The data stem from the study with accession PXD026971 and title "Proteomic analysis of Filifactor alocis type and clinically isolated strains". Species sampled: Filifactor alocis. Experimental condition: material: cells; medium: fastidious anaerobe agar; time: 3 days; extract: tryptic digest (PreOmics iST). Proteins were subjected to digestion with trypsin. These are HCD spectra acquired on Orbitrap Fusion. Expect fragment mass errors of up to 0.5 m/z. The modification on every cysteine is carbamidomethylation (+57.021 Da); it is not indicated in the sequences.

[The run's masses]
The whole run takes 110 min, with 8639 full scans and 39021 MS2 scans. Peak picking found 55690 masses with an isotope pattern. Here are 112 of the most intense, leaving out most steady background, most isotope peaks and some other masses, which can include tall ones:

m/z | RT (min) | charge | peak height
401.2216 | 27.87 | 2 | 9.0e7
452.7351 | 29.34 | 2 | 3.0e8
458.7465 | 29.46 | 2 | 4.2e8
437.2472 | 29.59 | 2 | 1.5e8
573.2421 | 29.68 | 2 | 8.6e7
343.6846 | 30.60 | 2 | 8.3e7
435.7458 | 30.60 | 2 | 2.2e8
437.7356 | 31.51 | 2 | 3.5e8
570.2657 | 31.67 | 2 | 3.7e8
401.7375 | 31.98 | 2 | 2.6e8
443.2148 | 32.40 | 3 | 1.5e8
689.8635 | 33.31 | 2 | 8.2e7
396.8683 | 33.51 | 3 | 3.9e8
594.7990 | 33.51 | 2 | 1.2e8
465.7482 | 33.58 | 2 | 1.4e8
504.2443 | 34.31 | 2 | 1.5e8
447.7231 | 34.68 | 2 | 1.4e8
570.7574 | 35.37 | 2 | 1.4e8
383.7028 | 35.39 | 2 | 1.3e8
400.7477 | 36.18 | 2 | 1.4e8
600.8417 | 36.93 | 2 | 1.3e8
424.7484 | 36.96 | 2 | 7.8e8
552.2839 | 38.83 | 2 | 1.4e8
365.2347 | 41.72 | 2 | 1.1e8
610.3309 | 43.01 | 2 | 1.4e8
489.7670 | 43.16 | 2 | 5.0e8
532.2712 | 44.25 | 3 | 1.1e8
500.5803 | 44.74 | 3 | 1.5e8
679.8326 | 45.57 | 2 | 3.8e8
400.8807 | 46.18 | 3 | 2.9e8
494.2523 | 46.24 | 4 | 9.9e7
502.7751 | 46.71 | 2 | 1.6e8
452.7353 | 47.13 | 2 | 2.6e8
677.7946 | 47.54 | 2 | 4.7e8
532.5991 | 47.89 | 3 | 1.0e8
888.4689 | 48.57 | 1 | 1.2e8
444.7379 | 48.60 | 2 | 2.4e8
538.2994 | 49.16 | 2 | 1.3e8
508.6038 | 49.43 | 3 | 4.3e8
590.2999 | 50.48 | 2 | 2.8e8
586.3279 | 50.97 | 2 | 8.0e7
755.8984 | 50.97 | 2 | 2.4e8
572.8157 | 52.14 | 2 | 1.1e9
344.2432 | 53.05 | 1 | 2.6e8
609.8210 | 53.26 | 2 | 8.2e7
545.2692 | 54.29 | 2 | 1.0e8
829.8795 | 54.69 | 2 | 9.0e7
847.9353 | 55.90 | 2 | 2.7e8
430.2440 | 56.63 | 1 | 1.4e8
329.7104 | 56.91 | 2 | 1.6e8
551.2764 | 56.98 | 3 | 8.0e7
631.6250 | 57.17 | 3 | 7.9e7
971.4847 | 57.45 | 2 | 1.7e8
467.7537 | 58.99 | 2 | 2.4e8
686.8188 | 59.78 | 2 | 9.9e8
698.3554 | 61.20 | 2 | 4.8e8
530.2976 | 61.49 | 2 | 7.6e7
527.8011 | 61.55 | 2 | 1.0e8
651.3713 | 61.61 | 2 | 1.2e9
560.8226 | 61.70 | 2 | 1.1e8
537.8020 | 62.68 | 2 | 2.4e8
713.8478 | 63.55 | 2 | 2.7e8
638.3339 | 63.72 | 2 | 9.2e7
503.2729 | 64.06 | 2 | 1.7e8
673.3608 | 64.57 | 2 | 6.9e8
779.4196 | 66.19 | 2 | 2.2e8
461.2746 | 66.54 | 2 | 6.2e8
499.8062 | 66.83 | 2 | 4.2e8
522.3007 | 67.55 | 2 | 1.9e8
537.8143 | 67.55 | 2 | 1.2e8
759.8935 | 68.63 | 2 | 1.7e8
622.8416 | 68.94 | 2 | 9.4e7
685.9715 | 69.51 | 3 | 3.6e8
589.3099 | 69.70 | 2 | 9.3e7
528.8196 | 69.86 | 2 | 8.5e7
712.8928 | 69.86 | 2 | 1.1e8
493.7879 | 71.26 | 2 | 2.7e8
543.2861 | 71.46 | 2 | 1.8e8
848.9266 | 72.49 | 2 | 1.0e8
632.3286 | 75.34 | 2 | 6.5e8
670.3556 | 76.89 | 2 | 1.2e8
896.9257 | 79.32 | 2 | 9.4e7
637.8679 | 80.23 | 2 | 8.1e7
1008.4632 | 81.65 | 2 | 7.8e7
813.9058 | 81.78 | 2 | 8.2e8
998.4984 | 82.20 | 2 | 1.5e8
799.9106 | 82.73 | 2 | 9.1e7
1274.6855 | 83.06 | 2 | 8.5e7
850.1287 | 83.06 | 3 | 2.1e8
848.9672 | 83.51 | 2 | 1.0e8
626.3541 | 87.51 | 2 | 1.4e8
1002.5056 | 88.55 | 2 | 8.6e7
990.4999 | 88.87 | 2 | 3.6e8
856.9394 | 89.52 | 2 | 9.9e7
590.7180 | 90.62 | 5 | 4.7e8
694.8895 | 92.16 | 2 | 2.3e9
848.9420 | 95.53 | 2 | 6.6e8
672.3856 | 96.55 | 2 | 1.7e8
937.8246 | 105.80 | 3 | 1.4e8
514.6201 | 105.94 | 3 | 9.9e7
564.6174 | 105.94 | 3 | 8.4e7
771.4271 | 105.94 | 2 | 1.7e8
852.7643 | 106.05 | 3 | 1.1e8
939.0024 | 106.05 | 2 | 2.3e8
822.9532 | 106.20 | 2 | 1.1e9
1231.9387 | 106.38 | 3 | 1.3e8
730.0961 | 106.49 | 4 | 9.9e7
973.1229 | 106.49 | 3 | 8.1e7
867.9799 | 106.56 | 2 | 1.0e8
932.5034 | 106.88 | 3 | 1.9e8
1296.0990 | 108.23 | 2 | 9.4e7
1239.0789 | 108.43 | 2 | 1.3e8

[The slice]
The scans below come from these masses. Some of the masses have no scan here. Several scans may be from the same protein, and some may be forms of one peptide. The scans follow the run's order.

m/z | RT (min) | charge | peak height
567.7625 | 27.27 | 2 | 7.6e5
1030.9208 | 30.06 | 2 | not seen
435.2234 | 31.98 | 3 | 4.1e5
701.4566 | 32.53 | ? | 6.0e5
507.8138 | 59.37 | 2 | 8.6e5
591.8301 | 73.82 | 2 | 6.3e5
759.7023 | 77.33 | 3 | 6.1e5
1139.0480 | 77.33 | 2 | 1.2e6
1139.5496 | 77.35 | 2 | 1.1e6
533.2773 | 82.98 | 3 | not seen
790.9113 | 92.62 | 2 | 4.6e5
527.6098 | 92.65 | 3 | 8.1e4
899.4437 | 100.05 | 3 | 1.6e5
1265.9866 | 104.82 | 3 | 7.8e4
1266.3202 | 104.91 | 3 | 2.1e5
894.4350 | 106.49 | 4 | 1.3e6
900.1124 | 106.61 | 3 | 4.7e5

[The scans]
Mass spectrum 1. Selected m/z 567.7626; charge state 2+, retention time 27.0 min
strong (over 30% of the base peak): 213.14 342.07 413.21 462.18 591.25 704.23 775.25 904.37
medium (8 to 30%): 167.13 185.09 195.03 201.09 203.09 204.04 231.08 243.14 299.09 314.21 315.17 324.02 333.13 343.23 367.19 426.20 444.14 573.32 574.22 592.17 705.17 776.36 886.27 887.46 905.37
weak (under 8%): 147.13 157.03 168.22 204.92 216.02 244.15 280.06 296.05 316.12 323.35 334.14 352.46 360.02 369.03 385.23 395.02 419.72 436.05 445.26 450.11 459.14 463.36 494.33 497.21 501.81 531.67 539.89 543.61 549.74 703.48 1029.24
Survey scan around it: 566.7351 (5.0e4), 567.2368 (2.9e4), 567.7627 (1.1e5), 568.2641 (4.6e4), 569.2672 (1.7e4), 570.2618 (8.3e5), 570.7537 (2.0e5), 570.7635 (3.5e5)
Peak assignments: [(147.13, "y1"), (204.04, "y2"), (333.13, "y3"), (462.18, "y4"), (591.25, "y5"), (296.05, "y5(2+)"), (704.23, "y6"), (775.25, "y7"), (904.37, "y8"), (231.08, "b2"), (360.02, "b3"), (315.17, "y3-H2O"), (444.14, "y4-H2O"), (886.27, "y8-H2O"), (213.14, "b2-H2O"), (342.07, "b3-H2O"), (413.21, "b4-H2O"), (203.09, "a2"), (463.36, "y4+i"), (592.17, "y5+i"), (705.17, "y6+i"), (776.36, "y7+i"), (887.46, "y8-H2O+i"), (905.37, "y8+i")]
Top hit: ETEALEEEGK (prob. 99%)

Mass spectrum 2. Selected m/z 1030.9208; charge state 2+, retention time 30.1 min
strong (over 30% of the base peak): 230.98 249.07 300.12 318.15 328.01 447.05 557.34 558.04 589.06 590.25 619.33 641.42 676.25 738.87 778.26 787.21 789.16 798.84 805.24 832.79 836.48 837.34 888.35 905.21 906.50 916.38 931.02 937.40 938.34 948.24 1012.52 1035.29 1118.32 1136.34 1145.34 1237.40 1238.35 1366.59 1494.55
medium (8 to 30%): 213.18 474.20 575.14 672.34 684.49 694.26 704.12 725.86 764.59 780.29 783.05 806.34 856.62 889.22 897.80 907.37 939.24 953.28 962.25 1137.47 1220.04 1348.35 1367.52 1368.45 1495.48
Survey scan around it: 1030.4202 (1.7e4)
Peak assignments: no assignments
Top hit: no confident match

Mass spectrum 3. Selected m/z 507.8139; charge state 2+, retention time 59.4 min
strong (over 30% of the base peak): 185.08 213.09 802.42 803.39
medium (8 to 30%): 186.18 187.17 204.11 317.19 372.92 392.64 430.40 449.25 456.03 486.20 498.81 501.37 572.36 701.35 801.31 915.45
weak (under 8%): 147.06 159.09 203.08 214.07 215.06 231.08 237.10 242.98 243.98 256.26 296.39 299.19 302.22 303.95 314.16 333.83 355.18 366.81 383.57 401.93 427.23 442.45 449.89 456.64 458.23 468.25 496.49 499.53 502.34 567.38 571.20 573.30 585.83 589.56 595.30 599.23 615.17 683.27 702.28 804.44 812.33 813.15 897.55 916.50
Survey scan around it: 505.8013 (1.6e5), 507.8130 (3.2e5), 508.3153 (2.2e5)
Peak assignments: [(147.06, "y1"), (204.11, "y2"), (317.19, "y3"), (430.40, "y4"), (501.37, "y5"), (572.36, "y6"), (701.35, "y7"), (802.42, "y8"), (915.45, "y9"), (458.23, "y9(2+)"), (213.09, "b2"), (314.16, "b3"), (187.17, "y2-NH3"), (299.19, "y3-H2O"), (897.55, "y9-H2O"), (449.25, "y9-H2O(2+)"), (567.38, "b6-H2O"), (185.08, "a2"), (498.81, "precursor-H2O(2+)"), (502.34, "y5+i"), (573.30, "y6+i"), (702.28, "y7+i"), (803.39, "y8+i"), (916.50, "y9+i")]
Top hit: VLTEAAILGK (prob. 99%)

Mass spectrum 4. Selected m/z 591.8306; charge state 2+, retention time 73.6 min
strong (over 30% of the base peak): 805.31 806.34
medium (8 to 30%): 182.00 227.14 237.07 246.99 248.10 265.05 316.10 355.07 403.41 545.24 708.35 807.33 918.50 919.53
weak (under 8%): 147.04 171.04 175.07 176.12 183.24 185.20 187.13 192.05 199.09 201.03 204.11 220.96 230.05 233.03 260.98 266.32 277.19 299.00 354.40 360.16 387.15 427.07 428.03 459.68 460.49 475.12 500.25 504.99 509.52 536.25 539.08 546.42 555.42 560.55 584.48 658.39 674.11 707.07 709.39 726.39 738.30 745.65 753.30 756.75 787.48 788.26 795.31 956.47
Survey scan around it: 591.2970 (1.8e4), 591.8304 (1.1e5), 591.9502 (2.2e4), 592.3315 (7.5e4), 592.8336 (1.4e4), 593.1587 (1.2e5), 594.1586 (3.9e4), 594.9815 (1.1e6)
Peak assignments: [(175.07, "y1"), (545.24, "y5"), (708.35, "y6"), (355.07, "y6(2+)"), (805.31, "y7"), (403.41, "y7(2+)"), (918.50, "y8"), (459.68, "y8(2+)"), (265.05, "b2"), (475.12, "b4"), (787.48, "y7-H2O"), (246.99, "b2-H2O"), (360.16, "b3-H2O"), (237.07, "a2"), (546.42, "y5+i"), (709.39, "y6+i")]
Top hit: YTIPYGSILR (prob. 90%)

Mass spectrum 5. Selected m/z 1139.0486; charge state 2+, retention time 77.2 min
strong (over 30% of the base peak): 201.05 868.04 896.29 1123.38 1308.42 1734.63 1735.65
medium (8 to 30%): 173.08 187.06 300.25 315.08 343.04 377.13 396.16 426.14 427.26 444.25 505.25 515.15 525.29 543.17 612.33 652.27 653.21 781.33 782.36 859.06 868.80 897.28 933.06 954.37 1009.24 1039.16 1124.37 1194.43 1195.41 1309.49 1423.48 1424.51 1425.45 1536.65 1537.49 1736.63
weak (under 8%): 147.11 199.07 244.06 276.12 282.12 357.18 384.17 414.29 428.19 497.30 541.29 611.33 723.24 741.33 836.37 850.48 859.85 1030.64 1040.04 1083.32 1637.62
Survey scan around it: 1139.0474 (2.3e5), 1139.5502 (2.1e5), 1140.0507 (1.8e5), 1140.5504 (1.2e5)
Peak assignments: [(147.11, "y1"), (276.12, "y2"), (377.13, "y3"), (505.25, "y4"), (652.27, "y5"), (781.33, "y6"), (896.29, "y7"), (1009.24, "y8"), (1123.38, "y9"), (1194.43, "y10"), (1308.42, "y11"), (1423.48, "y12"), (1536.65, "y13"), (1637.62, "y14"), (1734.63, "y15"), (868.04, "y15(2+)"), (1039.16, "y19(2+)"), (201.05, "b2"), (300.25, "b3"), (357.18, "b4"), (414.29, "b5"), (543.17, "b6"), (741.33, "b8"), (1083.32, "b11"), (282.12, "b3-H2O"), (396.16, "b5-H2O"), (525.29, "b6-H2O"), (723.24, "b8-H2O"), (836.37, "b9-H2O"), (173.08, "a2"), (515.15, "a6"), (612.33, "a7"), (653.21, "y5+i"), (782.36, "y6+i"), (897.28, "y7+i"), (1124.37, "y9+i"), (1195.41, "y10+i"), (1309.49, "y11+i"), (1424.51, "y12+i"), (1537.49, "y13+i"), (1735.65, "y15+i")]
Top hit: SLVGGEPTLDNANIDEFQTEK (prob. 99%)

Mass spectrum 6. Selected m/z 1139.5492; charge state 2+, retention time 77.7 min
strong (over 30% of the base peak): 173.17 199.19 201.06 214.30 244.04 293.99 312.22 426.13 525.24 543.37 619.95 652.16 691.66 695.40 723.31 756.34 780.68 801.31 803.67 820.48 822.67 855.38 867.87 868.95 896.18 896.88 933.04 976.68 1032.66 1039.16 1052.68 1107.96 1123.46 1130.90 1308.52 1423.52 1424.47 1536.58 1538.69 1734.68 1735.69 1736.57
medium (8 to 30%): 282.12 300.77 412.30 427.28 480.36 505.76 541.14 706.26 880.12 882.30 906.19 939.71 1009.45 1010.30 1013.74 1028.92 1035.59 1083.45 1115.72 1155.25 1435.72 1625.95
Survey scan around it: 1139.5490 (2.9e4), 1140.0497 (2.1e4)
Peak assignments: [(652.16, "y5"), (896.18, "y7"), (1009.45, "y8"), (1123.46, "y9"), (1308.52, "y11"), (1423.52, "y12"), (1536.58, "y13"), (1734.68, "y15"), (867.87, "y15(2+)"), (1039.16, "y19(2+)"), (201.06, "b2"), (543.37, "b6"), (1083.45, "b11"), (1625.95, "b16"), (282.12, "b3-H2O"), (525.24, "b6-H2O"), (723.31, "b8-H2O"), (173.17, "a2"), (1424.47, "y12+i")]
Top hit: SLVGGEPTLDNANIDEFQTEK via the M+1 peak (prob. 99%)

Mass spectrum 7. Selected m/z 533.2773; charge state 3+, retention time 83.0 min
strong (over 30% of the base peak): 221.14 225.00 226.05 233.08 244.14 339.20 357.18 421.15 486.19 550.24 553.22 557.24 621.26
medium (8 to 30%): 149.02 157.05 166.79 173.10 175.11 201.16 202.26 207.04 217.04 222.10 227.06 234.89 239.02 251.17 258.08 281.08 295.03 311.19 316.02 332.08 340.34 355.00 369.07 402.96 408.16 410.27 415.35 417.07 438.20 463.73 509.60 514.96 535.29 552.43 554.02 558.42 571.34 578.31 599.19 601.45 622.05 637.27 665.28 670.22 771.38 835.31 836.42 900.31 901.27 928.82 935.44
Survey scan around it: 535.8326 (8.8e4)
Peak assignments: [(175.11, "y1"), (421.15, "y3"), (550.24, "y4"), (621.26, "y5"), (415.35, "b4"), (486.19, "b5"), (599.19, "b6"), (157.05, "y1-H2O"), (233.08, "a2")]
Top hit: FLPGALVDYAEVM[Oxidation]R via the M+1 peak (prob. 98%)

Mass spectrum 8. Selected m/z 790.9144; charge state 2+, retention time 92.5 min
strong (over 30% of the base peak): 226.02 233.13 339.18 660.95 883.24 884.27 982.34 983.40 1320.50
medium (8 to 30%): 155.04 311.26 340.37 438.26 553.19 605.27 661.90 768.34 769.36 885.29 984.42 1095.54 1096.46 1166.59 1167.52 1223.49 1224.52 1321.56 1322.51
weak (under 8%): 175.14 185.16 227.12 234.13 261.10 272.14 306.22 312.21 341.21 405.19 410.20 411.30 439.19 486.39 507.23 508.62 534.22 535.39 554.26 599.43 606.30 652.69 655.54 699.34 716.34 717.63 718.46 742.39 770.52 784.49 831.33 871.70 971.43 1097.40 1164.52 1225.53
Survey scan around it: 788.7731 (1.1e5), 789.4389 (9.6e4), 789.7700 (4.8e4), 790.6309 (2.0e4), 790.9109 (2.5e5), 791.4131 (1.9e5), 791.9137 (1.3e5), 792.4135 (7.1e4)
Peak assignments: [(175.14, "y1"), (306.22, "y2"), (405.19, "y3"), (534.22, "y4"), (605.27, "y5"), (768.34, "y6"), (883.24, "y7"), (982.34, "y8"), (1095.54, "y9"), (1166.59, "y10"), (1223.49, "y11"), (1320.50, "y12"), (660.95, "y12(2+)"), (261.10, "b2"), (486.39, "b5"), (599.43, "b6"), (233.13, "a2"), (606.30, "y5+i"), (769.36, "y6+i"), (884.27, "y7+i"), (1167.52, "y10+i"), (1321.56, "y12+i")]
Top hit: FLPGALVDYAEVMR (prob. 99%)

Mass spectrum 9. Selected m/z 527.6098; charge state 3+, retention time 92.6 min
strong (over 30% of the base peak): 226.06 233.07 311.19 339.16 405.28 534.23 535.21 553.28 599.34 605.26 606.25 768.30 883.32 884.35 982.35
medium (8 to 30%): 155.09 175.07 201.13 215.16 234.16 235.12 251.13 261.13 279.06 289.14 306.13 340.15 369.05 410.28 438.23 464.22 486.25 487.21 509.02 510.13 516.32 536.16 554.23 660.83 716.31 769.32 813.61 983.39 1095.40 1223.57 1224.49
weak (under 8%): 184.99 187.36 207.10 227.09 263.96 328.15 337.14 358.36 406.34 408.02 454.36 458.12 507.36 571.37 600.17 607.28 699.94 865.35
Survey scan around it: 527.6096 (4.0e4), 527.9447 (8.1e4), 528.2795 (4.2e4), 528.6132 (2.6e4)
The same neutral mass as scan 8, at another charge and at about the same time. Shared peaks include scan 8's y4, y5, y6, y7, y8, y9, y11 and y12(2+).
Peak assignments: [(175.07, "y1"), (306.13, "y2"), (405.28, "y3"), (534.23, "y4"), (605.26, "y5"), (768.30, "y6"), (883.32, "y7"), (982.35, "y8"), (1095.40, "y9"), (1223.57, "y11"), (660.83, "y12(2+)"), (261.13, "b2"), (358.36, "b3"), (486.25, "b5"), (599.34, "b6"), (289.14, "y2-NH3"), (865.35, "y7-H2O"), (233.07, "a2"), (571.37, "a6"), (406.34, "y3+i"), (487.21, "b5+i"), (535.21, "y4+i"), (600.17, "b6+i"), (606.25, "y5+i"), (769.32, "y6+i"), (884.35, "y7+i"), (983.39, "y8+i"), (1224.49, "y11+i")]
Top hit: FLPGALVDYAEVMR (prob. 99%)

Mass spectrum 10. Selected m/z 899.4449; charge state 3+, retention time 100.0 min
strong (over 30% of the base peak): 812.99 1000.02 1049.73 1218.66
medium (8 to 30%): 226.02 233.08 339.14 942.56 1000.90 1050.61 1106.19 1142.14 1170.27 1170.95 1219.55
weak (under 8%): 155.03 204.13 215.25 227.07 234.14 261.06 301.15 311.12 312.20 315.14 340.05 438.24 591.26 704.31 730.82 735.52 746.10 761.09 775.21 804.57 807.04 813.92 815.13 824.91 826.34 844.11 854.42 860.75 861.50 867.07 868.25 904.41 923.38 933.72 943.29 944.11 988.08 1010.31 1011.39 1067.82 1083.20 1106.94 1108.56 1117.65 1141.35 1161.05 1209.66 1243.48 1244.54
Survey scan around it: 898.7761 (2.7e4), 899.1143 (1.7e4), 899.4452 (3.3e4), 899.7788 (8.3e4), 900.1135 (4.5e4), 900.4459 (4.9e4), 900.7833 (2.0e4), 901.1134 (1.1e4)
Relative to scan 1, the neutral mass is about 1561.80 Da heavier. The peaks in common include scan 1's y2, y5, y6 and y8.
Peak assignments: [(204.13, "y2"), (591.26, "y5"), (704.31, "y6"), (904.41, "y8"), (761.09, "y13(2+)"), (942.56, "y16(2+)"), (1000.02, "y17(2+)"), (1049.73, "y18(2+)"), (1106.19, "y19(2+)"), (1170.27, "y21(2+)"), (1218.66, "y22(2+)"), (812.99, "y22(3+)"), (261.06, "b2"), (1161.05, "y21-H2O(2+)"), (233.08, "a2")]
Top hit: FLPGALVDYAEVMRETEALEEEGK (prob. 99%)

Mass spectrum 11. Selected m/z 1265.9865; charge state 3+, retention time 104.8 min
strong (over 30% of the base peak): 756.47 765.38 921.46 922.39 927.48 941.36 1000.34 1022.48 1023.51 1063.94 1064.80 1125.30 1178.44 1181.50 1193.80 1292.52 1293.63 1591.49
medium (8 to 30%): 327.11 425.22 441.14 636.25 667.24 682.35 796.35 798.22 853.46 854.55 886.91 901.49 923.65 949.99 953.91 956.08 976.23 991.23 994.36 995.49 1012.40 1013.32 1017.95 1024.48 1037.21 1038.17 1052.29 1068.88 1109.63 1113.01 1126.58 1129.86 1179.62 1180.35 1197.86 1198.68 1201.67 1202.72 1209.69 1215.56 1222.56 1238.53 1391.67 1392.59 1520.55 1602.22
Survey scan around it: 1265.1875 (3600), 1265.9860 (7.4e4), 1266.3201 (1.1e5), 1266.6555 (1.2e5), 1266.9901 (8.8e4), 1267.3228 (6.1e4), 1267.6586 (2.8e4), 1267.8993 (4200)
Peak assignments: [(636.25, "y5"), (765.38, "y6"), (921.46, "y8"), (1022.48, "y9"), (1178.44, "y11"), (1292.52, "y12"), (1391.67, "y13"), (1037.21, "y19(2+)"), (1215.56, "y23(2+)"), (941.36, "b9"), (1012.40, "b10"), (1238.53, "b12"), (667.24, "b6-H2O"), (994.36, "b10-H2O"), (1520.55, "y29(2+) or y14"), (995.49, "b10-H2O+i"), (1023.51, "y9+i"), (1179.62, "y11+i"), (1293.63, "y12+i")]
Top hit: EGQQIEAGQALIQGSVNPNDILEVNGVTGVENYIVK (prob. 90%)

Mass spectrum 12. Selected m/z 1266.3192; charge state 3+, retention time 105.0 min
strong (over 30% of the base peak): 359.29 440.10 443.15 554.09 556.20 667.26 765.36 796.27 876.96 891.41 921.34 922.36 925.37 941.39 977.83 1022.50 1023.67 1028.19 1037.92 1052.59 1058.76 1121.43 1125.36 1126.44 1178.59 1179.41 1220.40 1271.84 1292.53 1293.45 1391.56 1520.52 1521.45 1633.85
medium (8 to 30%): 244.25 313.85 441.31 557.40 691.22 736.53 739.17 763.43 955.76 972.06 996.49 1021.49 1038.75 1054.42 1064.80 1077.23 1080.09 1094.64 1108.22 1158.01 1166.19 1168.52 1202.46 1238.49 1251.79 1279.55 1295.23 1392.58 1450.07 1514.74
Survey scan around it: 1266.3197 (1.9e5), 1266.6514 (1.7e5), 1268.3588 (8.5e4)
Peak assignments: [(359.29, "y3"), (765.36, "y6"), (921.34, "y8"), (1022.50, "y9"), (1121.43, "y10"), (1178.59, "y11"), (1292.53, "y12"), (1391.56, "y13"), (1633.85, "y15"), (1279.55, "y24(2+)"), (443.15, "b4"), (556.20, "b5"), (941.39, "b9"), (1125.36, "b11"), (1238.49, "b12"), (667.26, "b6-H2O"), (739.17, "b7-NH3"), (1520.52, "y14 or y29(2+)"), (1023.67, "y9+i"), (1179.41, "y11+i"), (1293.45, "y12+i"), (1392.58, "y13+i")]
Top hit: EGQQIEAGQALIQGSVNPNDILEVNGVTGVENYIVK via the M+1 peak (prob. 70%); EGQQIEAGQALIQGSVNPN[Deamidated]DILEVNGVTGVENYIVK (prob. 5%); EGQQIEAGQALIQGSVNPNDILEVN[Deamidated]GVTGVENYIVK (prob. 5%)
A deamidated peptide is hard to tell from a heavier isotope of the unmodified one.

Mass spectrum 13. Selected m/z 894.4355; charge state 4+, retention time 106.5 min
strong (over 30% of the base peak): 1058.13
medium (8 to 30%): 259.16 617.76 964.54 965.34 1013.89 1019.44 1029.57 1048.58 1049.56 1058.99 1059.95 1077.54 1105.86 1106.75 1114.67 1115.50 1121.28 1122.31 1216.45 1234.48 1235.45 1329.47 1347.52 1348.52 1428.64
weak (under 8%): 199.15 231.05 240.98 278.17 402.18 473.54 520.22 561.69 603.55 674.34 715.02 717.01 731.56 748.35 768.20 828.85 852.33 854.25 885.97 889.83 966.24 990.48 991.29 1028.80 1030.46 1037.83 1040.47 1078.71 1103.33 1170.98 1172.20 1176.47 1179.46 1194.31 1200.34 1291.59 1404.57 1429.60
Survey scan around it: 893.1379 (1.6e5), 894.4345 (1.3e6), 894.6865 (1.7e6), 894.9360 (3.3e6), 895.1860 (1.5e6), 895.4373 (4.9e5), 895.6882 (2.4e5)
Peak assignments: [(278.17, "y2"), (520.22, "y4"), (748.35, "y6"), (964.54, "y8"), (1077.54, "y9"), (1176.47, "y10"), (1291.59, "y11"), (1428.64, "y12"), (715.02, "y12(2+)"), (885.97, "y15(2+)"), (965.34, "y17(2+)"), (1029.57, "y18(2+)"), (1058.13, "y19(2+)"), (1114.67, "y20(2+)"), (1170.98, "y21(2+)"), (259.16, "b2"), (1121.28, "b9"), (1234.48, "b10"), (617.76, "b10(2+)"), (1347.52, "b11"), (674.34, "b11(2+)"), (1200.34, "b21(2+)"), (240.98, "b2-H2O"), (1103.33, "b9-H2O"), (1216.45, "b10-H2O"), (1329.47, "b11-H2O"), (231.05, "a2"), (1019.44, "b27(3+) or y27(3+)"), (1078.71, "y9+i"), (1122.31, "b9+i"), (1235.45, "b10+i"), (1429.60, "y12+i")]
Top hit: EEFLSDREDILIGESADNIHDVITDLDEIMK (prob. 99%)

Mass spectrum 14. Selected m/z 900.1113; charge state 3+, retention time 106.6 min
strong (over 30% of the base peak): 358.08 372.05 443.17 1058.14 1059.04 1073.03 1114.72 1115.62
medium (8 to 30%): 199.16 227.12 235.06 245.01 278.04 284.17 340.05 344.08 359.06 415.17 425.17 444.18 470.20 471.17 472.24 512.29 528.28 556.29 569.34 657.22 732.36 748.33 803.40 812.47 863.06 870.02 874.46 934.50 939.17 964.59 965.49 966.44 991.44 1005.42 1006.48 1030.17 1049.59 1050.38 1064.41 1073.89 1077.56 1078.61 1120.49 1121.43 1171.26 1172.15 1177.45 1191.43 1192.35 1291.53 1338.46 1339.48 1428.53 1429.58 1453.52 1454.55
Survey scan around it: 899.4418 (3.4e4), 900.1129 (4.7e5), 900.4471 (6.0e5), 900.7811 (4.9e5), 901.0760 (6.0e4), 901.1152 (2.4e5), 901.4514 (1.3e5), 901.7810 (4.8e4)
Against scan 13, the neutral mass is about 876.40 Da lighter. Shared peaks include scan 13's y2, y6, y9, y11, y12, y19(2+), y20(2+) and y21(2+). Shifted by that mass: scan 13's b9 to 245.01 (b2 here), b10 to 358.08 (b3 here), b11 to 471.17 (b4 here).
Peak assignments: [(278.04, "y2"), (748.33, "y6"), (1077.56, "y9"), (1291.53, "y11"), (1428.53, "y12"), (1058.14, "y19(2+)"), (1114.72, "y20(2+)"), (1171.26, "y21(2+)"), (245.01, "b2"), (358.08, "b3"), (471.17, "b4"), (340.05, "b3-H2O"), (443.17, "a4"), (556.29, "a5"), (359.06, "b3+i"), (1429.58, "y12+i")]
Top hit: EDILIGESADNIHDVITDLDEIMK (prob. 90%)

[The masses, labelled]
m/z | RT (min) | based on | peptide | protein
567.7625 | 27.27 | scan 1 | ETEALEEEGK | rpoC
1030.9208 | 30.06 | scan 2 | unassigned | -
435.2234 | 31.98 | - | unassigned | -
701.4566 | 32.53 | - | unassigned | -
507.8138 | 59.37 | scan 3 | VLTEAAILGK | rpoC
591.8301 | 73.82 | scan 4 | YTIPYGSILR | rpoC
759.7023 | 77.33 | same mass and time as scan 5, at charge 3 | SLVGGEPTLDNANIDEFQTEK | rpoC
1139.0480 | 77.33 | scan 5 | SLVGGEPTLDNANIDEFQTEK | rpoC
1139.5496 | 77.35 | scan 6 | SLVGGEPTLDNANIDEFQTEK via the M+1 peak | rpoC
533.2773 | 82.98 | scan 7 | FLPGALVDYAEVM[Oxidation]R via the M+1 peak | rpoC
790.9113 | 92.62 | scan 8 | FLPGALVDYAEVMR | rpoC
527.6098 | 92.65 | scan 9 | FLPGALVDYAEVMR | rpoC
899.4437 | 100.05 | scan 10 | FLPGALVDYAEVMRETEALEEEGK | rpoC
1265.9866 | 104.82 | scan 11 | EGQQIEAGQALIQGSVNPNDILEVNGVTGVENYIVK | rpoC
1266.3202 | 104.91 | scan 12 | EGQQIEAGQALIQGSVNPNDILEVNGVTGVENYIVK via the M+1 peak (uncertain) | rpoC
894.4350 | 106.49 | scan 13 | EEFLSDREDILIGESADNIHDVITDLDEIMK | rpoC
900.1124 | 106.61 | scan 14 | EDILIGESADNIHDVITDLDEIMK | rpoC

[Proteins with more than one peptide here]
- Scans 1, 3, 4, 5, 6, 7, 8, 9, 10, 11, 12, 13 and 14: 9 peptides of DNA-directed RNA polymerase subunit beta' (rpoC, D6GQ34). These scans cover residues 975-984, 987-1022, 1061-1084, 1118-1127, 1155-1175 and 1185-1215 of its 1222 residues.